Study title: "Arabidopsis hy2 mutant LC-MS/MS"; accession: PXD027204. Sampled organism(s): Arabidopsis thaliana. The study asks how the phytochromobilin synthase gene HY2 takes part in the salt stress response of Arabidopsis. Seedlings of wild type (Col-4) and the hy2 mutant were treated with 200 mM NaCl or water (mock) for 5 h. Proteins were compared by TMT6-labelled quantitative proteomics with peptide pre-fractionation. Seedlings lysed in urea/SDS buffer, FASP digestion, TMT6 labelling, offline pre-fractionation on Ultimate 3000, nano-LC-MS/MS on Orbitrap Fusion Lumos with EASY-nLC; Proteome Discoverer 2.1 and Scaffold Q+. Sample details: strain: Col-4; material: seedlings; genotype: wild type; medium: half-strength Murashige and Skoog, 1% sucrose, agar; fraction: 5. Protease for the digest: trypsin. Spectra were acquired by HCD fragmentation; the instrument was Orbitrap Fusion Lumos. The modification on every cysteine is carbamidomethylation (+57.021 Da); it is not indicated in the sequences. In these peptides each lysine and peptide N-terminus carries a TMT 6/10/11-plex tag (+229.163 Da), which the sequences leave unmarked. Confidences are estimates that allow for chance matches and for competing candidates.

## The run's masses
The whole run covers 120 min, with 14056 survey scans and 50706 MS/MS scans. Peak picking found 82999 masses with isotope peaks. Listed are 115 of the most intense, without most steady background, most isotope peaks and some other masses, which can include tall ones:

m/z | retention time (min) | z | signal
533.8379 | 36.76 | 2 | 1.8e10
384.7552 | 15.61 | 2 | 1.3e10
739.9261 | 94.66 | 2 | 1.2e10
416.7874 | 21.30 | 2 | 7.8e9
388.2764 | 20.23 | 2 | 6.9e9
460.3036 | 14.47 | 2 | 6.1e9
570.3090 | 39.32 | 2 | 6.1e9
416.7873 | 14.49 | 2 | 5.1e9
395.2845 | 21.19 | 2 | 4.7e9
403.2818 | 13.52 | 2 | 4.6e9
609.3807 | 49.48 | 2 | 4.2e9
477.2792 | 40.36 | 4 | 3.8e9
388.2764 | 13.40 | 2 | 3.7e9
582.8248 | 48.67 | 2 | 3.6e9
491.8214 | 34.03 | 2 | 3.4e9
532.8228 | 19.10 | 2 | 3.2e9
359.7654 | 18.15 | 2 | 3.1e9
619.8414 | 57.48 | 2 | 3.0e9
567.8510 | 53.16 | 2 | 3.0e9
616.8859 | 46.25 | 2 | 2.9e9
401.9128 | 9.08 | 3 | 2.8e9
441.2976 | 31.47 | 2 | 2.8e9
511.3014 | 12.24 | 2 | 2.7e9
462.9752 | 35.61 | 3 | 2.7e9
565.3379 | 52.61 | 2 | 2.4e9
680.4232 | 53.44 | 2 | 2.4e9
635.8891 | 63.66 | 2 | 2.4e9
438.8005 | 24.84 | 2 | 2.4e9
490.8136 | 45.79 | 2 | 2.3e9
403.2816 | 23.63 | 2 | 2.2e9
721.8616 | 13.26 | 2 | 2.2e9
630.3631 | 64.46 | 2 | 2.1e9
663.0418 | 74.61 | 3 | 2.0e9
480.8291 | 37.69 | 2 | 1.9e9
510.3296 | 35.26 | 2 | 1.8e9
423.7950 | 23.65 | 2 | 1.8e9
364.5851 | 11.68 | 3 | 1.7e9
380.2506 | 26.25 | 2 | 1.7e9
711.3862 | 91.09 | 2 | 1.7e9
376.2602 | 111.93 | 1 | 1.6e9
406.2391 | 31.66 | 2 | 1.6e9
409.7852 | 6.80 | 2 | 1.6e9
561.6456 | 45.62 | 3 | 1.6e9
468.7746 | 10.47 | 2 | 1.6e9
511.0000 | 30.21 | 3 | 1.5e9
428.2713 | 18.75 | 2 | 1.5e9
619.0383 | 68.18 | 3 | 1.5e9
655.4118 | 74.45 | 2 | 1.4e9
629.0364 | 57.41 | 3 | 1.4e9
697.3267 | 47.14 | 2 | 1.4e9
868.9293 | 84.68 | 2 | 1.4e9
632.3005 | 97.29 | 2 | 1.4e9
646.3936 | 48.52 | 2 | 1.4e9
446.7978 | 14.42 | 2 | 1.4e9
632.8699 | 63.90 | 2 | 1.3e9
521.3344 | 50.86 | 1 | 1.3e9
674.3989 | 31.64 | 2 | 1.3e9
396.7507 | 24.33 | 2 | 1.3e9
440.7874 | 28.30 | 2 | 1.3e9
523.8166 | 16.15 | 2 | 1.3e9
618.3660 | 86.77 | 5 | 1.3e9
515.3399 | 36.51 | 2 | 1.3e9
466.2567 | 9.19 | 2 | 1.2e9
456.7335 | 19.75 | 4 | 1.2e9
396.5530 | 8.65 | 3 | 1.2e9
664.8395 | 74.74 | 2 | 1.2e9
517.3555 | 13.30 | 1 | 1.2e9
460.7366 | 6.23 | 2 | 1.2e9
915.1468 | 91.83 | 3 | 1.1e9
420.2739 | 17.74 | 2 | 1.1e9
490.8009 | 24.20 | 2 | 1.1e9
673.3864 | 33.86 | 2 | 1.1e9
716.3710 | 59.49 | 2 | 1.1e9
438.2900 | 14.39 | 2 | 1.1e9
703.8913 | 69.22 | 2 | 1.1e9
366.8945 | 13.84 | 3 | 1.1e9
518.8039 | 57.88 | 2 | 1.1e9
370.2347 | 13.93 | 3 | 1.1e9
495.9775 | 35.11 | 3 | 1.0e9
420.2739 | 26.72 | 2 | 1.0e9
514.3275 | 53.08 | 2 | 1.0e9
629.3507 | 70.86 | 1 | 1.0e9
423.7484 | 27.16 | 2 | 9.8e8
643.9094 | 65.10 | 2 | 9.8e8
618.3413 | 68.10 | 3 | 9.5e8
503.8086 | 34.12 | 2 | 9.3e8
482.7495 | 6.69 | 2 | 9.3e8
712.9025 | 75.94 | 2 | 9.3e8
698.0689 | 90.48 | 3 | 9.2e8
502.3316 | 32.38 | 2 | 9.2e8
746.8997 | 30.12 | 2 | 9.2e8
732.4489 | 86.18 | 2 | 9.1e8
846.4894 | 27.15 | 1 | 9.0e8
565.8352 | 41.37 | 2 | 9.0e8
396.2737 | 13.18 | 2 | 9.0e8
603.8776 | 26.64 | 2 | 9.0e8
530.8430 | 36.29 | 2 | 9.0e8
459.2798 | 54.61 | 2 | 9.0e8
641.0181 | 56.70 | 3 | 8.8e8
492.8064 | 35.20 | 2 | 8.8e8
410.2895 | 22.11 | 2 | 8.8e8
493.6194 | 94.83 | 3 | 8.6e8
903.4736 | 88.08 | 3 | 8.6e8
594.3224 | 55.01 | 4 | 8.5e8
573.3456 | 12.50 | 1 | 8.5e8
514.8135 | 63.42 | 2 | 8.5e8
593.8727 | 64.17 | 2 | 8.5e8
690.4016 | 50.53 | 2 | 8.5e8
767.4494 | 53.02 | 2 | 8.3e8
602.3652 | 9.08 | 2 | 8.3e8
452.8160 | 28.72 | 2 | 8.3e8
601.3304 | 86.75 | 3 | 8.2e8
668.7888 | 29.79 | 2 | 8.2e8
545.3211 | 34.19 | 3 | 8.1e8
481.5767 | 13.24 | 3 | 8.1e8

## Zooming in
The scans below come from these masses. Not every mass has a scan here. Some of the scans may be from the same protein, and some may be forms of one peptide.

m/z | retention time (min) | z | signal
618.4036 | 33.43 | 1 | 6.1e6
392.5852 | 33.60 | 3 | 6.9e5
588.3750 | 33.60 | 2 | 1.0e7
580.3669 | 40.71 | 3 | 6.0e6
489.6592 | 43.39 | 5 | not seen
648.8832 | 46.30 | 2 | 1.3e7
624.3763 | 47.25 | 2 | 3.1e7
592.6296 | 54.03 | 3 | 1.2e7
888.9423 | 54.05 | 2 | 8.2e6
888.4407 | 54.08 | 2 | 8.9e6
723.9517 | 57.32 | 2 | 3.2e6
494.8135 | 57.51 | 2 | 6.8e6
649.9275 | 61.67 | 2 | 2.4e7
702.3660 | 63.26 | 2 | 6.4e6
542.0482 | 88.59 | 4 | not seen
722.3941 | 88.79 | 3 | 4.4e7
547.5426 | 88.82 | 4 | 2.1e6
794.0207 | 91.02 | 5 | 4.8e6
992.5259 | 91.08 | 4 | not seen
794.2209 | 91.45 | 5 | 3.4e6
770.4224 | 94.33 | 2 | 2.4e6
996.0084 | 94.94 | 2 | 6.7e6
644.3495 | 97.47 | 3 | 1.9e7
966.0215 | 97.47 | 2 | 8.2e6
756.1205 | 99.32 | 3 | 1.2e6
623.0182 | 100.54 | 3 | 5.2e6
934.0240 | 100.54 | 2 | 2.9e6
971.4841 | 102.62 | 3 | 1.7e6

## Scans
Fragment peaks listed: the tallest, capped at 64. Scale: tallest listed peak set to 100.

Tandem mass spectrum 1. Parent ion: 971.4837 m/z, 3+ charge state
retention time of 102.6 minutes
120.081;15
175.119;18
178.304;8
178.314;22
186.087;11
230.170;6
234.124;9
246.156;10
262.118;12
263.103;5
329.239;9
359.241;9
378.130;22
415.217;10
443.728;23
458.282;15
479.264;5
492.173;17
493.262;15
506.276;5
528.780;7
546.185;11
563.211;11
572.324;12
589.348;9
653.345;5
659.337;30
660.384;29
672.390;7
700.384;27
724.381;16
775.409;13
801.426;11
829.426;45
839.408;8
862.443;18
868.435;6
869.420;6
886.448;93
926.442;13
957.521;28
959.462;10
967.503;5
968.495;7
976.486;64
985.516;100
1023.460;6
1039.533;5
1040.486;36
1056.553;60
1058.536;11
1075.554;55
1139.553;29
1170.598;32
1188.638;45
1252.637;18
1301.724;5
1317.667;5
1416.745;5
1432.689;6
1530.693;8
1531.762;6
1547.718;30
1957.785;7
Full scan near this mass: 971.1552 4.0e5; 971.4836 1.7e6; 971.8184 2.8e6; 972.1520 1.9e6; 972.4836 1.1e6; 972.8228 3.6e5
Ions assigned: b7 = 985.516; b6 = 886.448; y9-CH4SO = 976.486; b8 = 1056.553; y10-CH4SO = 1075.554; b5 = 829.426; y11-CH4SO = 1188.638; y9 = 1040.486; b9 = 1170.598; b12 = 1547.718; y10 = 1139.553; y6-CH4SO = 660.384; a7 = 957.521; b4 = 700.384; internal FDD = 378.130; y11 = 1252.637; y8-CH4SO = 862.443; y1 = 175.119; internal NFDD = 492.173; y6 = 724.381; imm F = 120.081; b2 = 458.282; y8 = 926.442; y7-CH4SO = 775.409; b3 = 572.324; internal NF = 262.118; internal AN = 186.087; a5 = 801.426; y2 = 246.156; internal NF-CO = 234.124; y5-CH4SO = 589.348; b1 = 329.239; y3 = 359.241; b12-NH3 = 1530.693; y7 = 839.408; b7-NH3 = 968.495; a4 = 672.390; whole tag = 230.170; y9-NH3 = 1023.460; b6-NH3 = 869.420; b6-H2O = 868.435; b11 = 1432.689; y5 = 653.345; b8-NH3 = 1039.533; b7-H2O = 967.503; y4 = 506.276; internal FD = 263.103; y12-CH4SO = 1301.724; y13-CH4SO = 1416.745; b10 = 1317.667
Hits:
1. VENQEGVANFDDILVNSDAFM(+15.99)IAR, 99%
From: Pyruvate kinase (AXX17_At5g55530, A0A178UH02)

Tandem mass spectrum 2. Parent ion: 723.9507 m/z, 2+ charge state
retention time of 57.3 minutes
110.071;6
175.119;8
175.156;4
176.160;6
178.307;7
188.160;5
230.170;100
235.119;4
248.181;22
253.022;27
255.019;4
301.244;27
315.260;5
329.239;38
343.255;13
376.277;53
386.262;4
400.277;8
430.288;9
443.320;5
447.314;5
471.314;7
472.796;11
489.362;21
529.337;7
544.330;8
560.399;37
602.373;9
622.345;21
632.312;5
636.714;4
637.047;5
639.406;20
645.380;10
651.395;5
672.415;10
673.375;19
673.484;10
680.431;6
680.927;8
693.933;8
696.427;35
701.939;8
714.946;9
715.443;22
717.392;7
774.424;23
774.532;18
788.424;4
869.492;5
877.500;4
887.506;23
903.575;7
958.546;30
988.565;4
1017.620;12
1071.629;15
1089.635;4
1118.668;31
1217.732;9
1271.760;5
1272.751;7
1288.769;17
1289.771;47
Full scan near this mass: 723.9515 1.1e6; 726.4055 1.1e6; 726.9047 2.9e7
Ions assigned: whole tag = 230.170; y1 = 376.277; b1 = 329.239; y3 = 560.399; y8 = 1118.668; b7 = 958.546; a1 = 301.244; b5 = 774.424; b6 = 887.506; precursor-NH3^2 = 715.443; y2 = 489.362; b4 = 673.375; y5 = 774.532; b8 = 1071.629; y7 = 1017.620; y4 = 673.484; a4 = 645.380; b2 = 430.288; precursor-H2O^2 = 714.946; b3 = 544.330; y6 = 903.575; b6-H2O = 869.492
Hits:
1. VTNETIALK, 99%
From: Cyclin-dependent kinase A-1 (CDKA-1, P24100)

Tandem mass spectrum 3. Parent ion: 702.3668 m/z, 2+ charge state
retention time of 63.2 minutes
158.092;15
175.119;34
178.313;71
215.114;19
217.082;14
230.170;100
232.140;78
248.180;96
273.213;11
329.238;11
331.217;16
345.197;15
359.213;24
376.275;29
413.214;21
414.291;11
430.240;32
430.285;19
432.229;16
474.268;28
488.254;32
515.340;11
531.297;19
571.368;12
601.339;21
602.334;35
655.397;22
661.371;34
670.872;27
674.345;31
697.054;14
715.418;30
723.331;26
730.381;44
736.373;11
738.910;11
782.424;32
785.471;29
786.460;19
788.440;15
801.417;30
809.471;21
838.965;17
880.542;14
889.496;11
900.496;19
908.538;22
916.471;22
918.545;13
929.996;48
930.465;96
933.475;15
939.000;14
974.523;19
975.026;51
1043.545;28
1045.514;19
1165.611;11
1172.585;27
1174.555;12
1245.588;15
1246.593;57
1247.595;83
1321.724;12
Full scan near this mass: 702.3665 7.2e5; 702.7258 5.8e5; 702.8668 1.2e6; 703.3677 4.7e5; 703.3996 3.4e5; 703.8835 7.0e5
Ions assigned: whole tag = 230.170; b6 = 930.465; y2 = 232.140; b4 = 730.381; y1 = 175.119; b2 = 488.254; y6 = 674.345; b5 = 801.417; y4 = 474.268; b7 = 1043.545; b8 = 1172.585; b1 = 359.213; y8 = 916.471; b3 = 601.339; y2-NH3 = 215.114; y9 = 1045.514; a1 = 331.217; y1-NH3 = 158.092
Hits:
1. EELEAELEGR, 99%
From: Cytochrome c oxidase subunit 5b-1, mitochondrial (COX5B-1, Q9LW15)

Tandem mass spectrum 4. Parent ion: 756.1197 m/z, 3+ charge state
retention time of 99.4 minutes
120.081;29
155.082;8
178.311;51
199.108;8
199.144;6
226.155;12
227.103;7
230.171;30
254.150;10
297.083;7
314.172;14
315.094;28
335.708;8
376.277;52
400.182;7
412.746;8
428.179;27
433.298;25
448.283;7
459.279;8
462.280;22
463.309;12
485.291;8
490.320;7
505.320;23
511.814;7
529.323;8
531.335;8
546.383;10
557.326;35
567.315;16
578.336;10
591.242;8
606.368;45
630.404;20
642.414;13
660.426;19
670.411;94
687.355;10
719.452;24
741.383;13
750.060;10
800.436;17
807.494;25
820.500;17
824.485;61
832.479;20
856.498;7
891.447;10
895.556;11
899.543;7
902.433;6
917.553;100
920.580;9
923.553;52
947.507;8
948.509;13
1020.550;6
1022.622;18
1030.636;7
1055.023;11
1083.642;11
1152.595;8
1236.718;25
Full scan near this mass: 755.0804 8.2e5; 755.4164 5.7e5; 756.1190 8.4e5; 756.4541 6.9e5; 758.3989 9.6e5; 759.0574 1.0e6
Ions assigned: y6 = 917.553; b4 = 670.411; b6 = 824.485; y1 = 376.277; b7 = 923.553; y3 = 606.368; b3 = 557.326; whole tag = 230.171; b10 = 1236.718; y4 = 719.452; y2 = 505.320; b8 = 1022.622; y5 = 820.500; internal PGVVVD = 567.315; internal VVD = 314.172; a4 = 642.414; a7 = 895.556; internal PGV = 254.150; internal PT = 199.108; internal PG = 155.082; y6^2 = 459.279; y6-H2O = 899.543; y7 = 1030.636; internal VV = 199.144
Hits:
1. NVNLPGVVVDLPTLTEK, 99%
From: Pyruvate kinase (AXX17_At5g55530, A0A178UH02)

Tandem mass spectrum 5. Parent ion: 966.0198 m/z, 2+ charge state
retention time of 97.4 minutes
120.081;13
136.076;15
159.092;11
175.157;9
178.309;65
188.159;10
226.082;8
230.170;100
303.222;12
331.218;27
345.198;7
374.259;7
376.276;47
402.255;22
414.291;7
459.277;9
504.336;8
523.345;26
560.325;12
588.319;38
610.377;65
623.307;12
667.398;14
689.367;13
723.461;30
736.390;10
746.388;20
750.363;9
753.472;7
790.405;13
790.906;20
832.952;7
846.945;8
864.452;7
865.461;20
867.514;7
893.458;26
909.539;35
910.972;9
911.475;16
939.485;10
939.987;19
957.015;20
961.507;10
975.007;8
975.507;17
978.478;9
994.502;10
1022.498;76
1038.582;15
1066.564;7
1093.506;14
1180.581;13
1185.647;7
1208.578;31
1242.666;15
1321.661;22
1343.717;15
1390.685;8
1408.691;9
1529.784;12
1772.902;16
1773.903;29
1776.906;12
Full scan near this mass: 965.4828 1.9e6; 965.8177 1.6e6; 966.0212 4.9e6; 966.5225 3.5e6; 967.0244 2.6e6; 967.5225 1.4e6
Ions assigned: whole tag = 230.170; b8 = 1022.498; y3 = 610.377; y1 = 376.276; b4 = 588.319; y5 = 909.539; b9 = 1208.578; y4 = 723.461; b1 = 331.218; y2 = 523.345; b7 = 893.458; b2 = 402.255; b10 = 1321.661; b6 = 746.388; precursor-H2O^2 = 957.015; a7 = 865.461; y9 = 1343.717; y6 = 1038.582; y8 = 1242.666; a9 = 1180.581; imm F = 120.081; b5 = 689.367; y11 = 1529.784; a1 = 303.222; a4 = 560.325; imm W = 159.092; a8 = 994.502; b3 = 459.277; b11 = 1408.691; b11-H2O = 1390.685; y7 = 1185.647; a2 = 374.259
Hits:
1. TAGETGFEWISFK, 99%
From: 12S seed storage protein CRD (CRD, Q9ZWA9)

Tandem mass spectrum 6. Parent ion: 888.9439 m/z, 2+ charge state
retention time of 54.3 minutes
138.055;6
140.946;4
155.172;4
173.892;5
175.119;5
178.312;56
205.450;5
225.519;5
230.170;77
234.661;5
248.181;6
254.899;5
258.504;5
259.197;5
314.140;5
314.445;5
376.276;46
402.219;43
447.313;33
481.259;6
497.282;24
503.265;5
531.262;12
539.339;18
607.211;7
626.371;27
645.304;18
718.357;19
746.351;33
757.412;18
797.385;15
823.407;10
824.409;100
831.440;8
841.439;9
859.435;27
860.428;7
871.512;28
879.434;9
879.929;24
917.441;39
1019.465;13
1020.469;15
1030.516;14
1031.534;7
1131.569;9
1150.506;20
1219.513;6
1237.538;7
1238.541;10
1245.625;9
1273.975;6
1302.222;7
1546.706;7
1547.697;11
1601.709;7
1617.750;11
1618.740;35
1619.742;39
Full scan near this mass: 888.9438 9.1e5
Ions assigned: whole tag = 230.170; y1 = 376.276; b2 = 402.219; y5 = 917.441; b5 = 746.351; b6 = 859.435; y3 = 626.371; precursor-NH3^2 = 879.929; b8 = 1150.506; a5 = 718.357; b4 = 645.304; y4 = 757.412; y2 = 539.339; b7 iso1 = 1020.469; b7 = 1019.465; b3 = 531.262; b9 iso1 = 1238.541; y8 = 1245.625; y7 = 1131.569; precursor-H2O^2 = 879.434; a6 = 831.440; b9 = 1237.538; a3 = 503.265; a1 = 259.197
Hits:
1. GDENTICMSYK as its M+1 isotope, 99%
From: Pyruvate kinase (AXX17_At5g55530, A0A178UH02)

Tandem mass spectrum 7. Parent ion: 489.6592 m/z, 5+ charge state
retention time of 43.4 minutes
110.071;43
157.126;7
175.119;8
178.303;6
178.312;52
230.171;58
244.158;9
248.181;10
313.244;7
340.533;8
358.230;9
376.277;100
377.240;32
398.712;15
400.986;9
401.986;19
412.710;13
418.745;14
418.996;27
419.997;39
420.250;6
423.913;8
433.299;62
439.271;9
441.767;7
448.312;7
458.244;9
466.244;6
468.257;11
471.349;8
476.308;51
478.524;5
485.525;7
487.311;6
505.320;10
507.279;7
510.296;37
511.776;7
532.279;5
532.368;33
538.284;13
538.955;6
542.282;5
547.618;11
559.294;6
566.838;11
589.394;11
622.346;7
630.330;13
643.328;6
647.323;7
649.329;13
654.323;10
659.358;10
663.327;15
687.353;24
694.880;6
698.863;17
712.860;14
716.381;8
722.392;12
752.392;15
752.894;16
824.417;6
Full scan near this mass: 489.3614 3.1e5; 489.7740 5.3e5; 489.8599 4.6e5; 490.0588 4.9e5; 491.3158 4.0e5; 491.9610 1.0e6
Ions assigned: y1 = 376.277; whole tag = 230.171; b2 = 476.308; imm H = 110.071; b1 = 377.240; b10^2 iso1 = 752.894; b10^2 = 752.392; b3 = 589.394; b11^3 = 547.618; y2 = 505.320; y4-NH3 = 659.358; y2-H2O^2 = 244.158; y5-NH3 = 716.381; a2 = 448.312; b15^3 = 647.323; b9^2 = 694.880; y2-H2O = 487.311
Hits:
1. FVLTTHHHWDHAGGNEK, 85%
From: Hydroxyacylglutathione hydrolase cytoplasmic (GLX2-2, O24496)

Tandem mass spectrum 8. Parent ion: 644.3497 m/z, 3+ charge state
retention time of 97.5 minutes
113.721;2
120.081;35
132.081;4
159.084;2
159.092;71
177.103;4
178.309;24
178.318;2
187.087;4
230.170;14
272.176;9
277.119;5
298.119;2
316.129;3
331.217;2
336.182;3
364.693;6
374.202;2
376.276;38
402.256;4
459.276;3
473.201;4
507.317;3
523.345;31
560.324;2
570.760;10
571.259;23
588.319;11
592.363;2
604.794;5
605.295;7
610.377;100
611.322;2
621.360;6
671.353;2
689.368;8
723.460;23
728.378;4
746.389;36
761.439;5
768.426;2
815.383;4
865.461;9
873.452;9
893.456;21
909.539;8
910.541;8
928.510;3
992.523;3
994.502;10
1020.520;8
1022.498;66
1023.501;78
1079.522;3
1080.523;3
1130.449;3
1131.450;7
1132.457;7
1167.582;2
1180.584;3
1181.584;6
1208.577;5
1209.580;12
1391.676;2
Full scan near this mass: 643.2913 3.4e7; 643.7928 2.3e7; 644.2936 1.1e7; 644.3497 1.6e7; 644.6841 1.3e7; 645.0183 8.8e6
Same neutral mass as scan 5, at another charge and at about the same time. Shared peaks include that scan's b7, b8, b9, y1, y2, y3, y4 and y5.
Ions assigned: y3 = 610.377; b8 iso1 = 1023.501; imm W = 159.092; b8 = 1022.498; y1 = 376.276; b6 = 746.389; imm F = 120.081; y2 = 523.345; y4 = 723.460; b7 = 893.456; whole tag = 230.170; b4 = 588.319; a8 = 994.502; a7 = 865.461; y5 iso1 = 910.541; b5 = 689.368; y5 = 909.539; b9 = 1208.577; internal FE = 277.119; b6-H2O = 728.378; b2 = 402.256; b3 = 459.276; internal EW = 316.129; a9 = 1180.584; a4 = 560.324; internal EW-H2O = 298.119; y3-H2O = 592.363; b5-H2O = 671.353; b1 = 331.217
Hits:
1. TAGETGFEWISFK, 99%
From: 12S seed storage protein CRD (CRD, Q9ZWA9)

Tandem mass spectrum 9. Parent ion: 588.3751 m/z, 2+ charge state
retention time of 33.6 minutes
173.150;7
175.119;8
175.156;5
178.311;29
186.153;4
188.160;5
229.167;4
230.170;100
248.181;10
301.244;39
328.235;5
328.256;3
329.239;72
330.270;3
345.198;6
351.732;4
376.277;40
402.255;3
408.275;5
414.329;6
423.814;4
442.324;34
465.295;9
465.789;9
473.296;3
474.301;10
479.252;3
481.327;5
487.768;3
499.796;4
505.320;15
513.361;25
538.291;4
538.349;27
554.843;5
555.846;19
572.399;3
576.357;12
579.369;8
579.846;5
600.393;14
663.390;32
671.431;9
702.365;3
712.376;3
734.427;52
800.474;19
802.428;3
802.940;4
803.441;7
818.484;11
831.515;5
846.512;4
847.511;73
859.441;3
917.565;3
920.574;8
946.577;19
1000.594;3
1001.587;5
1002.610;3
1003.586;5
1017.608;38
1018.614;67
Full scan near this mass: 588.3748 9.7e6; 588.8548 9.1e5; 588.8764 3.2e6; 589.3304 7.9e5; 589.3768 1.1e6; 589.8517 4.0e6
Ions assigned: whole tag = 230.170; y6 = 847.511; b1 = 329.239; y5 = 734.427; y1 = 376.277; a1 = 301.244; b2 = 442.324; y4 = 663.390; b3 = 513.361; b6 = 800.474; y2 = 505.320; b4 = 600.393; y3 = 576.357; b5 = 671.431; precursor-H2O^2 = 579.369; a2 = 414.329; a4 = 572.399
Hits:
1. VIASAEK, 99%
From: Hydroxyacylglutathione hydrolase cytoplasmic (GLX2-2, O24496)

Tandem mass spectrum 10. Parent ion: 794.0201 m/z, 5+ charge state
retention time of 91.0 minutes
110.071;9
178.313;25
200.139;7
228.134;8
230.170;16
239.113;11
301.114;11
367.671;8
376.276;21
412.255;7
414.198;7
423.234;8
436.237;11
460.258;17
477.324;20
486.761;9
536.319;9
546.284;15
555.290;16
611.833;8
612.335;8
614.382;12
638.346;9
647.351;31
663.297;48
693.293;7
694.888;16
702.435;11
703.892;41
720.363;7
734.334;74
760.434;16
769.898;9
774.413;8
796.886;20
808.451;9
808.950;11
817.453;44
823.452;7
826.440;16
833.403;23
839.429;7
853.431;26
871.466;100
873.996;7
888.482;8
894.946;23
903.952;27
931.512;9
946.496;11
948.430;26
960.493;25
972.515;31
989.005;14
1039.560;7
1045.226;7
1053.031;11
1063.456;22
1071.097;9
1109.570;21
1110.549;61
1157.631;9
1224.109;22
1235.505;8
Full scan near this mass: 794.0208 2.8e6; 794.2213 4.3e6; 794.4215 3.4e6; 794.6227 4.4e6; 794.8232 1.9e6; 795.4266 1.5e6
Ions assigned: y5 = 871.466; b5 = 734.334; b17^2 = 1110.549; b4 = 663.297; y12^2 = 817.453; y10^2 = 703.892; y6 = 972.515; y9^2 = 647.351; b13^2 = 903.952; b7 = 948.430; b12^2 = 853.431; b14^2 = 960.493; b6 = 833.403; b13-H2O^2 = 894.946; b8 = 1063.456; b19^2 = 1224.109; y1 = 376.276; y7 = 1109.570; b11^2 = 796.886; y2 = 477.324; y10-H2O^2 = 694.888; y11^2 = 760.434; whole tag = 230.170; y7^2 = 555.290; y7-H2O^2 = 546.284; b15^2 = 989.005; y3 = 614.382; b16^2 = 1053.031; y12-NH3^2 = 808.950; y5^2 = 436.237; internal GQD = 301.114; internal HT = 239.113; y9-H2O^2 = 638.346; y12-H2O^2 = 808.451; y6^2 = 486.761; imm H = 110.071; y14^2 = 931.512; internal IN = 228.134; y8^2 iso1 = 612.335; b10 = 1235.505; y4 = 774.413; y8^2 = 611.833; internal ALHT = 423.234; internal NILA = 412.255; y24^3 = 1045.226; y13^2 = 873.996; internal IN-CO = 200.139; internal LGQD = 414.198
Hits:
1. GCTDAVDN(+0.98)GDKLTLGQDINILALHTPCHTK, 99%
From: Hydroxyacylglutathione hydrolase cytoplasmic (GLX2-2, O24496)

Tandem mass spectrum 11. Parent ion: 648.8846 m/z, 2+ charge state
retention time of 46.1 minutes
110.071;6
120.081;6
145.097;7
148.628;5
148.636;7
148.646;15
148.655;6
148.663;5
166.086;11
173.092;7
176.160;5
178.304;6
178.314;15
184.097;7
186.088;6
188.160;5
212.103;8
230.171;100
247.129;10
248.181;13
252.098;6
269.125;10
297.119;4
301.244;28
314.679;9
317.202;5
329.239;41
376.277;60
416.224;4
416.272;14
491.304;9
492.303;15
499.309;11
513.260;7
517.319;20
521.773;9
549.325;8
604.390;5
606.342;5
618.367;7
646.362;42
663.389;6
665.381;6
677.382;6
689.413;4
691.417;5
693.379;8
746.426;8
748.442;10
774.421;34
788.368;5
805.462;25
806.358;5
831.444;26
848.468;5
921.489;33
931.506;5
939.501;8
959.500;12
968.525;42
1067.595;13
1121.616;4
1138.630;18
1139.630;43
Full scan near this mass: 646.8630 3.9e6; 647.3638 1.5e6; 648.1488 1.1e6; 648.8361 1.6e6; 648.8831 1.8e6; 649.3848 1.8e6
Ions assigned: whole tag = 230.171; y1 = 376.277; y7 = 968.525; b1 = 329.239; b7 = 921.489; a1 = 301.244; y6 = 805.462; b2 = 492.303; y5 = 748.442; y2 = 491.304; b3 = 549.325; b5 = 693.379; a5 = 665.381; y3 = 604.390; y4 = 691.417; b4 = 606.342
Hits:
1. VYGGSLDK, 99%
From: Hydroxyacylglutathione hydrolase cytoplasmic (GLX2-2, O24496)

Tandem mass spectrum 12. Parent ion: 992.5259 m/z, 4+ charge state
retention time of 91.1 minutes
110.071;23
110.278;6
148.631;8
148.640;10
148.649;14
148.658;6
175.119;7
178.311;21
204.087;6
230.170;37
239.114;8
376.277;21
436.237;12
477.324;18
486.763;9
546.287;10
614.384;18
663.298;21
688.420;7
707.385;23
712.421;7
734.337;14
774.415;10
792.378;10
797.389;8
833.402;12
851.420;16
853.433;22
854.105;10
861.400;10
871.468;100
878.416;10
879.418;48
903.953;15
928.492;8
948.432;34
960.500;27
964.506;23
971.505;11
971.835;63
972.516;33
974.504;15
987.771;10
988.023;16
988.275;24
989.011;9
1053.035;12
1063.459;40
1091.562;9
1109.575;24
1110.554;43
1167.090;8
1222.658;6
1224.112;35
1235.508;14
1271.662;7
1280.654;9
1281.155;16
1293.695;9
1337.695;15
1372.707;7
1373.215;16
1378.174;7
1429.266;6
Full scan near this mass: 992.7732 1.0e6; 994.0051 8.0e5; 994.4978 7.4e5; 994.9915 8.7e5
Ions assigned: y5 = 871.468; b17^2 = 1110.554; b8 = 1063.459; whole tag = 230.170; b19^2 = 1224.112; b7 = 948.432; y6 = 972.516; b14^2 = 960.500; precursor-NH3^4 iso1 = 988.275; y7 = 1109.575; imm H = 110.071; b12^2 = 853.433; b4 = 663.298; y1 = 376.277; y3 = 614.384; y2 = 477.324; b20^2 iso1 = 1281.155; precursor-NH3^4 = 988.023; b22^2 iso1 = 1373.215; b13^2 = 903.953; b10 = 1235.508; b5 = 734.337; b6 = 833.402; b16^2 = 1053.035; y5^2 = 436.237; precursor-H2O^4 = 987.771; y7-H2O^2 = 546.287; y4 = 774.415; y6^2 = 486.763; y9 = 1293.695; b20^2 = 1280.654; b15^2 = 989.011; y7-H2O = 1091.562; b18^2 = 1167.090; internal HT = 239.114; b22^2 = 1372.707; y8 = 1222.658; b23^2 = 1429.266
Hits:
1. GCTDAVDN(+0.98)GDKLTLGQDINILALHTPCHTK as its M+1 isotope, 90%
From: Hydroxyacylglutathione hydrolase cytoplasmic (GLX2-2, O24496)

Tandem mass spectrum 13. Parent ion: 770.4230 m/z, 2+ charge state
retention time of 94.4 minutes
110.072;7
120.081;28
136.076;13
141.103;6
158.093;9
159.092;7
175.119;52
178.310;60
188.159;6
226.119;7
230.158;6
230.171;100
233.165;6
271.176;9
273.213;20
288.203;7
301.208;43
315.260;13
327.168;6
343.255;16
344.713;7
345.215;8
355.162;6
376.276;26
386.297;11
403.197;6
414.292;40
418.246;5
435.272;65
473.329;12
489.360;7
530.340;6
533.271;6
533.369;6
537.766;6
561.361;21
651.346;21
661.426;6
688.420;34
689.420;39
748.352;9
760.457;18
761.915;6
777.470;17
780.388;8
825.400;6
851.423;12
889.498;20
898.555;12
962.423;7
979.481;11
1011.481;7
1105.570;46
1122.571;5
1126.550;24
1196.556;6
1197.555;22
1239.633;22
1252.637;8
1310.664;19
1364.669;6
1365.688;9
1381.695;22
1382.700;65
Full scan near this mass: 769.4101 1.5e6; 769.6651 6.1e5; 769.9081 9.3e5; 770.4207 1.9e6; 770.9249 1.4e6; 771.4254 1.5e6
Ions assigned: whole tag = 230.171; y3 = 435.272; y1 = 175.119; b8 = 1105.570; b1 = 301.208; b2 = 414.292; b4 = 689.420; imm F = 120.081; y9 = 1126.550; y10 = 1239.633; y5 = 651.346; b3 = 561.361; a1 = 273.213; b6 = 889.498; b5 = 760.457; y7 = 851.423; y8 = 979.481; a2 = 386.297; y1-NH3 = 158.093; y2-NH3 = 271.176; y6 = 780.388; b9 = 1252.637; y2 = 288.203; a3 = 533.369; a4 = 661.426; y4-NH3 = 533.271; precursor-NH3^2 = 761.915; y3-NH3 = 418.246
Hits:
1. ALFQAETDFLR, 99%
From: Probable protein phosphatase 2C 40 (At3g16560, Q9LUS8)

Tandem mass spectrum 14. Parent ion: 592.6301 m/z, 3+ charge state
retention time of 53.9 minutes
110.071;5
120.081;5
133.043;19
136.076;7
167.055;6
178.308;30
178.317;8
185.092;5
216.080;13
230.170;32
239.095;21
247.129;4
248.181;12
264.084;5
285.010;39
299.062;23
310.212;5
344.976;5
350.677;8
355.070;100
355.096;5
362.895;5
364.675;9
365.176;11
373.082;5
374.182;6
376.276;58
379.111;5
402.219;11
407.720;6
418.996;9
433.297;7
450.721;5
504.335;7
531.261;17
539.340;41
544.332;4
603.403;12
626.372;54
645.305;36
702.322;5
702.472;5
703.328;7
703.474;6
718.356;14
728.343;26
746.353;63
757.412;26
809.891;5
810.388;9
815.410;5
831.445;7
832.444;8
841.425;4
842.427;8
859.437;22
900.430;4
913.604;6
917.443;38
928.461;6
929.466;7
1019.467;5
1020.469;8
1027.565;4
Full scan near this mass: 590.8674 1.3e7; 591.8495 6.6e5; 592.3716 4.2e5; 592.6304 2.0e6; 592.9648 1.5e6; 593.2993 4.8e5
Ions assigned: b5 = 746.353; y1 = 376.276; y3 = 626.372; y2 = 539.340; y5 = 917.443; b4 = 645.305; whole tag = 230.170; y4 = 757.412; b5-H2O = 728.343; b6 = 859.437; imm C(cam) = 133.043; b3 = 531.261; a5 = 718.356; b2 = 402.219; imm Y = 136.076; a6 = 831.445; b7 = 1019.467; internal CMS = 379.111; b6-H2O = 841.425
Hits:
1. GDENTICMSYK, 99%
From: Pyruvate kinase (AXX17_At5g55530, A0A178UH02)

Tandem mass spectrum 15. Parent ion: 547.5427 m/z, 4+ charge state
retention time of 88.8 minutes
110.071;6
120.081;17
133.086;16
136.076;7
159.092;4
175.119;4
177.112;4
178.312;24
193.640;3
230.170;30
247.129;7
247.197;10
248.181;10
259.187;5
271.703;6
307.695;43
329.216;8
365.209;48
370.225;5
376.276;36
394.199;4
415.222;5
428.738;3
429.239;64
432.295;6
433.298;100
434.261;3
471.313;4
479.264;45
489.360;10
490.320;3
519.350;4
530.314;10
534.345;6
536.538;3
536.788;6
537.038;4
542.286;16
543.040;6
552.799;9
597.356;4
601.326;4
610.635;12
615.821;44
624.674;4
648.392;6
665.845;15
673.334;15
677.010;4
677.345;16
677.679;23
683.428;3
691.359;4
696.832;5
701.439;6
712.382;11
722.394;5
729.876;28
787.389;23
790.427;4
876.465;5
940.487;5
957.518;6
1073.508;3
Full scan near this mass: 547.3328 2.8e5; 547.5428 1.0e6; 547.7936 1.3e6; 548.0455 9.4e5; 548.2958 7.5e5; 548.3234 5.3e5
Ions assigned: nothing assigned
Hits: no confident match

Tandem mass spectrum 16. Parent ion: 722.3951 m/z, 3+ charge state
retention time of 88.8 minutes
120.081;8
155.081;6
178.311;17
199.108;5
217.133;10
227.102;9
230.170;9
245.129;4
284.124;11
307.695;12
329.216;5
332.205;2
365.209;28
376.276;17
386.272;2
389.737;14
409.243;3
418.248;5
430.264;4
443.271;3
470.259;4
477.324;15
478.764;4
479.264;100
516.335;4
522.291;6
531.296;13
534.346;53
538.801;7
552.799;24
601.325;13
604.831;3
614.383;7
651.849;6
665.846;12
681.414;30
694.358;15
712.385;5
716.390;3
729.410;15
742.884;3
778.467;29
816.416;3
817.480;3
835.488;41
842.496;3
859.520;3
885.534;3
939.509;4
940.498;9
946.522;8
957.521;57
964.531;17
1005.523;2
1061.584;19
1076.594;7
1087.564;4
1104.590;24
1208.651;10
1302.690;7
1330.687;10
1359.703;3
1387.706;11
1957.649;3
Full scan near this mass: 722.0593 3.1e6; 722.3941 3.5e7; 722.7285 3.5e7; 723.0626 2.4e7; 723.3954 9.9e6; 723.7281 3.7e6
Ions assigned: b6^2 = 479.264; b6 = 957.521; y3 = 534.346; y6 = 835.488; y4 = 681.414; y5 = 778.467; b4^2 = 365.209; b7 = 1104.590; b7^2 = 552.799; y8 = 1061.584; y1 = 376.276; y7 = 964.531; b10^2 = 694.358; y2 = 477.324; b4 = 729.410; y5^2 = 389.737; b8^2 = 601.325; y8^2 = 531.296; b9^2 = 665.846; b3^2 = 307.695; internal PEG = 284.124; b10 = 1387.706; b9 = 1330.687; y9 = 1208.651; internal FP-CO = 217.133; b6-NH3 = 940.498; internal PE = 227.102; whole tag = 230.170; y7-H2O = 946.522; imm F = 120.081; a9 = 1302.690; b3 = 614.383; a7 = 1076.594; internal GP = 155.081; y8-H2O^2 = 522.291; b4-NH3 = 712.385; internal PE-CO = 199.108; y6^2 = 418.248; b6-H2O^2 = 470.259; internal FP = 245.129; y3-H2O = 516.335; b7-NH3 = 1087.564; b6-H2O = 939.509; y6-H2O^2 = 409.243; b11^2 = 742.884; y6-H2O = 817.480; b5 = 842.496; precursor-H2O^3 = 716.390; a10 = 1359.703; y9^2 = 604.831; b12^2 = 816.416; b1 = 386.272; y4-H2O^2 = 332.205
Hits:
1. RLDDIDFPEGPFGTK, 99%
From: Cytochrome c oxidase subunit 5b-1, mitochondrial (COX5B-1, Q9LW15)

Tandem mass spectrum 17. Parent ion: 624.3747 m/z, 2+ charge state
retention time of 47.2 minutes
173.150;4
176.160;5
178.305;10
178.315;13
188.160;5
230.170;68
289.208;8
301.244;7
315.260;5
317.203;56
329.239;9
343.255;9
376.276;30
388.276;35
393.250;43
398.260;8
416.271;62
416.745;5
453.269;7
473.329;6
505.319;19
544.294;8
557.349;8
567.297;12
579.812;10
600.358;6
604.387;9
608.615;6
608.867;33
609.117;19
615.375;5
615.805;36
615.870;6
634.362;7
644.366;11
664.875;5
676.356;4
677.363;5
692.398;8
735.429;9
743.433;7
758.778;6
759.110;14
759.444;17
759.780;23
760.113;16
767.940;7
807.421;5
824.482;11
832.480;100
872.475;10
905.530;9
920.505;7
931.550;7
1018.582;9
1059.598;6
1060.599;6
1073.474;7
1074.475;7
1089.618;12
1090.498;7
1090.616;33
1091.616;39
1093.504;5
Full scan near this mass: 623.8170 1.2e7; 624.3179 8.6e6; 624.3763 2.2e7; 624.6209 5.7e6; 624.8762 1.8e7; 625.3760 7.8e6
Ions assigned: y5 = 832.480; whole tag = 230.170; b2 = 416.271; b1 = 317.203; a2 = 388.276; y1 = 376.276; y2 = 505.319; b4 = 644.366; b6 = 872.475; y4 = 735.429; y3 = 604.387; a1 = 289.208; b2-H2O = 398.260; b5 = 743.433; y6 = 931.550; y5^2 = 416.745; precursor-H2O^2 = 615.375
Hits:
1. SVPMVEK, 99%
From: Pyruvate kinase (AXX17_At5g55530, A0A178UH02)

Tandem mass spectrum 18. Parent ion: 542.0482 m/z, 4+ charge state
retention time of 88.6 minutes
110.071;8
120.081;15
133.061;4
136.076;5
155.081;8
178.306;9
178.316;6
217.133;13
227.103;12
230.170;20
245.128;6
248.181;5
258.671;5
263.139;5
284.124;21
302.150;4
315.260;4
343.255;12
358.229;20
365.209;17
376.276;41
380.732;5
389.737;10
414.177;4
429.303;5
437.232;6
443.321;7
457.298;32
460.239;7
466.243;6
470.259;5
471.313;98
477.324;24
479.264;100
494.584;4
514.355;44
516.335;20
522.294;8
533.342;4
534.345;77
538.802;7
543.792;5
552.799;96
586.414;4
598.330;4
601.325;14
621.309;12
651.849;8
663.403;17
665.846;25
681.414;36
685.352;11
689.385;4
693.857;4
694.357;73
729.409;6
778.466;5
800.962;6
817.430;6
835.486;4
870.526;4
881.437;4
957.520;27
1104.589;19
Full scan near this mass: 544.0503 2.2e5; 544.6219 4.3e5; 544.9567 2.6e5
The same neutral mass as scan 16, at another charge and at about the same time. Shared peaks include that scan's b10^2, y1, y2, y3, y4, y5, y5^2 and y6.
Ions assigned: b6^2 = 479.264; b7^2 = 552.799; y3 = 534.345; b10^2 = 694.357; y1 = 376.276; y4 = 681.414; b6 = 957.520; b9^2 = 665.846; y2 = 477.324; internal PEG = 284.124; y3-H2O = 516.335; whole tag = 230.170; b7 = 1104.589; b4^2 = 365.209; y4-H2O = 663.403; imm F = 120.081; b8^2 = 601.325; internal FP-CO = 217.133; internal PE = 227.103; b10-H2O^2 = 685.352; y5^2 = 389.737; internal GP = 155.081; y8-H2O^2 = 522.294; b4 = 729.409; internal FP = 245.128; b6-H2O^2 = 470.259; y5-H2O^2 = 380.732; y5 = 778.466; y3-H2O^2 = 258.671; b7-H2O^2 = 543.792; y6 = 835.486; internal GPF = 302.150
Hits:
1. RLDDIDFPEGPFGTK, 98%
From: Cytochrome c oxidase subunit 5b-1, mitochondrial (COX5B-1, Q9LW15)

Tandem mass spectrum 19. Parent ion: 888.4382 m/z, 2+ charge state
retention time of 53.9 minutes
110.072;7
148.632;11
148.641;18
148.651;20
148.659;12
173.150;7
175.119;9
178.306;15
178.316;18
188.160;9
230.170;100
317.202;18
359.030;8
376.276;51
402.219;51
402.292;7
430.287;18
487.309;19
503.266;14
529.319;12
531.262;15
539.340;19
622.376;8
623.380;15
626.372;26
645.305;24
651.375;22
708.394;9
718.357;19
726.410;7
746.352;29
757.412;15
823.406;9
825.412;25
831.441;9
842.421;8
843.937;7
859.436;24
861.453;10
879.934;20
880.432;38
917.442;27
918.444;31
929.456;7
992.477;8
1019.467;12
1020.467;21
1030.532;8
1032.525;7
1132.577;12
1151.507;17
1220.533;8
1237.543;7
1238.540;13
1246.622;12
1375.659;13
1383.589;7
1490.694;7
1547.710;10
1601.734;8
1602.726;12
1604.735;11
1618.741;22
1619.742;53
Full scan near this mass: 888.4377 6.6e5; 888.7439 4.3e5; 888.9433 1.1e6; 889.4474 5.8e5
Same neutral mass as scan 14, in a different charge state and at about the same time. The peaks in common include that scan's b5, b6, b7, y1, y2, y3, y4 and y5.
Ions assigned: whole tag = 230.170; y1 = 376.276; b2 = 402.219; precursor-NH3^2 iso1 = 880.432; y5 iso1 = 918.444; b5 = 746.352; y5 = 917.442; y3 = 626.372; b4 = 645.305; b6 = 859.436; precursor-NH3^2 = 879.934; a5 = 718.357; y2 = 539.340; b3 = 531.262; y4 = 757.412; a3 = 503.266; b7 = 1019.467; a6 = 831.441; y6 = 1030.532; b9 = 1237.543; b10-NH3 = 1383.589
Hits:
1. GDENTICMSYK, 99%
From: Pyruvate kinase (AXX17_At5g55530, A0A178UH02)

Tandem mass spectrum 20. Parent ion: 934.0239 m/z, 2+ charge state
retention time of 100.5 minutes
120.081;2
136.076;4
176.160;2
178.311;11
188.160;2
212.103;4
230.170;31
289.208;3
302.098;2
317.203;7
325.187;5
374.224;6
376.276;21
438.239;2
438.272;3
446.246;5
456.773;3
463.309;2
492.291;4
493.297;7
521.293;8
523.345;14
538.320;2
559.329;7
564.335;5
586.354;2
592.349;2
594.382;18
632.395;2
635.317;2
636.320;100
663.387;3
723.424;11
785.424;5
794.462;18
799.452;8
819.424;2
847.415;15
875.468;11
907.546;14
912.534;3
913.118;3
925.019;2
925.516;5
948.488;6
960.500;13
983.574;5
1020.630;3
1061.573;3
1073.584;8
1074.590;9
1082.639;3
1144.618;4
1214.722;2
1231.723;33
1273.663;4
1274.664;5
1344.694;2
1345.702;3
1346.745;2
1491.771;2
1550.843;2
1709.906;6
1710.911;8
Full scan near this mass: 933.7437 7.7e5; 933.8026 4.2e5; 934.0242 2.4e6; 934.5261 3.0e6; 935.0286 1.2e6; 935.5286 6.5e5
Ions assigned: b4 = 636.320; y9 = 1231.723; whole tag = 230.170; y1 = 376.276; y5 = 794.462; y3 = 594.382; b6 = 847.415; y2 = 523.345; y6 = 907.546; b7 = 960.500; y4 = 723.424; b8 iso1 = 1074.590; b3 = 521.293; b8 = 1073.584; a3 = 493.297; y8-NH3^2 = 559.329; b1 = 317.203; b2 = 374.224; internal PNI = 325.187; precursor-NH3^2 = 925.516; b10 iso1 = 1274.664; b9 = 1144.618; b10 = 1273.663; internal PN = 212.103; y7 = 1020.630; a1 = 289.208; b11 iso1 = 1345.702; internal PNII = 438.272; imm F = 120.081; a6 = 819.424; b11 = 1344.694; precursor-H2O^2 = 925.019; y10 = 1346.745; b12 = 1491.771; y12 = 1550.843
Hits:
1. SGFDPNIIAEAFK, 99%
From: 12S seed storage protein CRD (CRD, Q9ZWA9)

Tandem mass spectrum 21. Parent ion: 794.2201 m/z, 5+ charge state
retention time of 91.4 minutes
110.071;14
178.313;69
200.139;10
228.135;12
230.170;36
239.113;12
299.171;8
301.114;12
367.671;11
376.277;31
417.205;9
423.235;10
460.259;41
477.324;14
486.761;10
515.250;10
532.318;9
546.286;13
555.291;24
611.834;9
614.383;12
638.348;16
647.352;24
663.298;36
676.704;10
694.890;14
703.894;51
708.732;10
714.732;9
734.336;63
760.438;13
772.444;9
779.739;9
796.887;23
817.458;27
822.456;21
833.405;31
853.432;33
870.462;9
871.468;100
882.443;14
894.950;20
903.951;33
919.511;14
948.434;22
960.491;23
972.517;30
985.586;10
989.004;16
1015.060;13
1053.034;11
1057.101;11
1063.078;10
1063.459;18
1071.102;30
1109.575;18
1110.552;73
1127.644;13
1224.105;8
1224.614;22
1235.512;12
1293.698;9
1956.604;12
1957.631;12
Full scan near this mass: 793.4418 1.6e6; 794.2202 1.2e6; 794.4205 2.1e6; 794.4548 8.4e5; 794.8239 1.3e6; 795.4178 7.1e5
Ions assigned: y5 = 871.468; b17^2 = 1110.552; b5 = 734.336; y10^2 = 703.894; b4 = 663.298; whole tag = 230.170; b13^2 = 903.951; b12^2 = 853.432; b6 = 833.405; y1 = 376.277; y6 = 972.517; y12^2 = 817.458; y9^2 = 647.352; y7^2 = 555.291; b11^2 = 796.887; b14^2 = 960.491; b19^2 iso1 = 1224.614; b7 = 948.434; b13-H2O^2 = 894.950; b8 = 1063.459; y7 = 1109.575; b15^2 = 989.004; y9-H2O^2 = 638.348; y2 = 477.324; imm H = 110.071; y10-H2O^2 = 694.890; y7-H2O^2 = 546.286; y11^2 = 760.438; y3 = 614.383; internal GQD = 301.114; internal IN = 228.135; internal HT = 239.113; b10 = 1235.512; b16^2 = 1053.034; internal ALHT = 423.235; y6^2 = 486.761; internal IN-CO = 200.139; y8^2 = 611.834; y9 = 1293.698; internal LGQ = 299.171; b19^2 = 1224.105
Hits:
1. GCTDAVDN(+0.98)GDKLTLGQDINILALHTPCHTK as its M+1 isotope, 90%
From: Hydroxyacylglutathione hydrolase cytoplasmic (GLX2-2, O24496)

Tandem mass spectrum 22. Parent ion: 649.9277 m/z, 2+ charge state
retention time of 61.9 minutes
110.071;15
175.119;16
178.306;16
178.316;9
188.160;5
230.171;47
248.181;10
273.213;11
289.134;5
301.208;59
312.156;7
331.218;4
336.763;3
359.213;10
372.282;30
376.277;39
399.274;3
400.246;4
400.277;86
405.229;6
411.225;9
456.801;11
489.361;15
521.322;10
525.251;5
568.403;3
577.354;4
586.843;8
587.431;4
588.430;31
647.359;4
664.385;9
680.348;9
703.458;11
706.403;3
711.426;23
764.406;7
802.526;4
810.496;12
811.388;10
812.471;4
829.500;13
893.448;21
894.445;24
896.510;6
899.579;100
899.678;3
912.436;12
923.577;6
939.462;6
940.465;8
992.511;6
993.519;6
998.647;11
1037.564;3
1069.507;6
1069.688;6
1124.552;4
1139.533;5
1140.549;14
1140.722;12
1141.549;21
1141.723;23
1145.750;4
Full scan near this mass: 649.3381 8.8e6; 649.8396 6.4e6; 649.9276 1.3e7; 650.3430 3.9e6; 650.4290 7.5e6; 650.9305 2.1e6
Ions assigned: y6 = 899.579; b2 = 400.277; b1 = 301.208; whole tag = 230.171; y1 = 376.277; y3 = 588.430; a2 = 372.282; b5 = 711.426; y2 = 489.361; b6 = 810.496; a1 = 273.213; y4 = 703.458; y7 = 998.647; internal VPVD = 411.225; internal PVD = 312.156; b7 = 923.577; y5 = 802.526
Hits:
1. AVPVDVIK, 99%
From: 12S seed storage protein CRD (CRD, Q9ZWA9)
Likely interfering peptide: EYELEVMR, charge 2, m/z 649.34; its peaks: y1 = 175.119; y3 = 405.229; y5 = 647.359; b4 = 764.406; b5 = 893.448; y7 = 939.462; b6 = 992.511

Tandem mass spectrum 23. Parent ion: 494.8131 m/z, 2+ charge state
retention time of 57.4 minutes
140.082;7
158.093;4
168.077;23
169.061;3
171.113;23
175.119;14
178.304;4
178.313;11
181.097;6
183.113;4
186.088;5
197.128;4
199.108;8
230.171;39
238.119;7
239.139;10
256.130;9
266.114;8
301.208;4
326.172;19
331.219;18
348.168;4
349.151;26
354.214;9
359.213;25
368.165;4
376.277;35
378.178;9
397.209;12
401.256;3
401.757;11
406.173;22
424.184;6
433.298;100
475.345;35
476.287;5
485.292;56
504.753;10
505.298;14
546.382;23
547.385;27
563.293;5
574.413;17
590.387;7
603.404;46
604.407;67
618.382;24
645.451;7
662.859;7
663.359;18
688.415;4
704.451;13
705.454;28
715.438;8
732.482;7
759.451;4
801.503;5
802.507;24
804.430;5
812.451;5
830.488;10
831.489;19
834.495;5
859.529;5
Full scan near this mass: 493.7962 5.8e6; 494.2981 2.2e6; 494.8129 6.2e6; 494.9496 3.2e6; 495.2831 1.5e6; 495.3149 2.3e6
Ions assigned: whole tag = 230.171; b4 = 618.382; y1 = 175.119; b3 = 505.298; y3-NH3 = 354.214; b5 = 715.438; a4 = 590.387; y1-NH3 = 158.093; y6 = 688.415; b1 = 301.208
Hits:
1. AFGIPVR, 90%
From: Cyclin-dependent kinase A-1 (CDKA-1, P24100)

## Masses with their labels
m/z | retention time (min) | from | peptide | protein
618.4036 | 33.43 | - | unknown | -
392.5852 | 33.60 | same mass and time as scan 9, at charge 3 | VIASAEK | GLX2-2
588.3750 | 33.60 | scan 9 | VIASAEK | GLX2-2
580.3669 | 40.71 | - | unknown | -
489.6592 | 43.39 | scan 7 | FVLTTHHHWDHAGGNEK | GLX2-2
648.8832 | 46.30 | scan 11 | VYGGSLDK | GLX2-2
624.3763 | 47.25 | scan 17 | SVPMVEK | Pyruvate kinase (A0A178UH02)
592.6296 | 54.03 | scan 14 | GDENTICMSYK | Pyruvate kinase (A0A178UH02)
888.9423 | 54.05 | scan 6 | GDENTICMSYK as its M+1 isotope | Pyruvate kinase (A0A178UH02)
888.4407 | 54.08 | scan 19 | GDENTICMSYK | Pyruvate kinase (A0A178UH02)
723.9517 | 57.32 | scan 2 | VTNETIALK | CDKA-1
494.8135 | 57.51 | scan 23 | AFGIPVR | CDKA-1
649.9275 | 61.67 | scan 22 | AVPVDVIK | CRD
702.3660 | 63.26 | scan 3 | EELEAELEGR | COX5B-1
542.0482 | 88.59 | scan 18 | RLDDIDFPEGPFGTK | COX5B-1
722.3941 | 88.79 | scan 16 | RLDDIDFPEGPFGTK | COX5B-1
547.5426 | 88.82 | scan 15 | unknown | -
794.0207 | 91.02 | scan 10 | GCTDAVDN(+0.98)GDKLTLGQDINILALHTPCHTK | GLX2-2
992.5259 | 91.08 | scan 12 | GCTDAVDN(+0.98)GDKLTLGQDINILALHTPCHTK as its M+1 isotope | GLX2-2
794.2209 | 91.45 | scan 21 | GCTDAVDN(+0.98)GDKLTLGQDINILALHTPCHTK as its M+1 isotope | GLX2-2
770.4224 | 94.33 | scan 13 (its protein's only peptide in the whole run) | ALFQAETDFLR | At3g16560 (rests on one peptide)
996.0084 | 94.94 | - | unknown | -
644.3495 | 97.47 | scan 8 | TAGETGFEWISFK | CRD
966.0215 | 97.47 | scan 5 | TAGETGFEWISFK | CRD
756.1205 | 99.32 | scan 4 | NVNLPGVVVDLPTLTEK | Pyruvate kinase (A0A178UH02)
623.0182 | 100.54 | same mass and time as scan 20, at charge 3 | SGFDPNIIAEAFK | CRD
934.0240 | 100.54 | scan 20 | SGFDPNIIAEAFK | CRD
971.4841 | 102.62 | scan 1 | VENQEGVANFDDILVNSDAFM(+15.99)IAR | Pyruvate kinase (A0A178UH02)

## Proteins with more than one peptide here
- Scans 1, 4, 6, 14, 17 and 19: 4 peptides of Pyruvate kinase (AXX17_At5g55530, A0A178UH02). These scans cover residues 22-28, 107-117, 165-181 and 229-252 of its 498 residues.
- Scans 2 and 23: 2 peptides of Cyclin-dependent kinase A-1 (CDKA-1, P24100). These scans cover residues 25-33 and 152-158 of its 294 residues.
- Scans 3, 16 and 18: 2 peptides of Cytochrome c oxidase subunit 5b-1, mitochondrial (COX5B-1, Q9LW15). These scans cover residues 81-105 of its 176 residues.
- Scans 5, 8, 20 and 22: 3 peptides of 12S seed storage protein CRD (CRD, Q9ZWA9). These scans cover residues 215-227, 383-395 and 414-421 of its 451 residues.
- Scans 7, 9, 10, 11, 12 and 21: 4 peptides of Hydroxyacylglutathione hydrolase cytoplasmic (GLX2-2, O24496). These scans cover residues 36-42, 49-65, 75-82 and 85-114 of its 258 residues.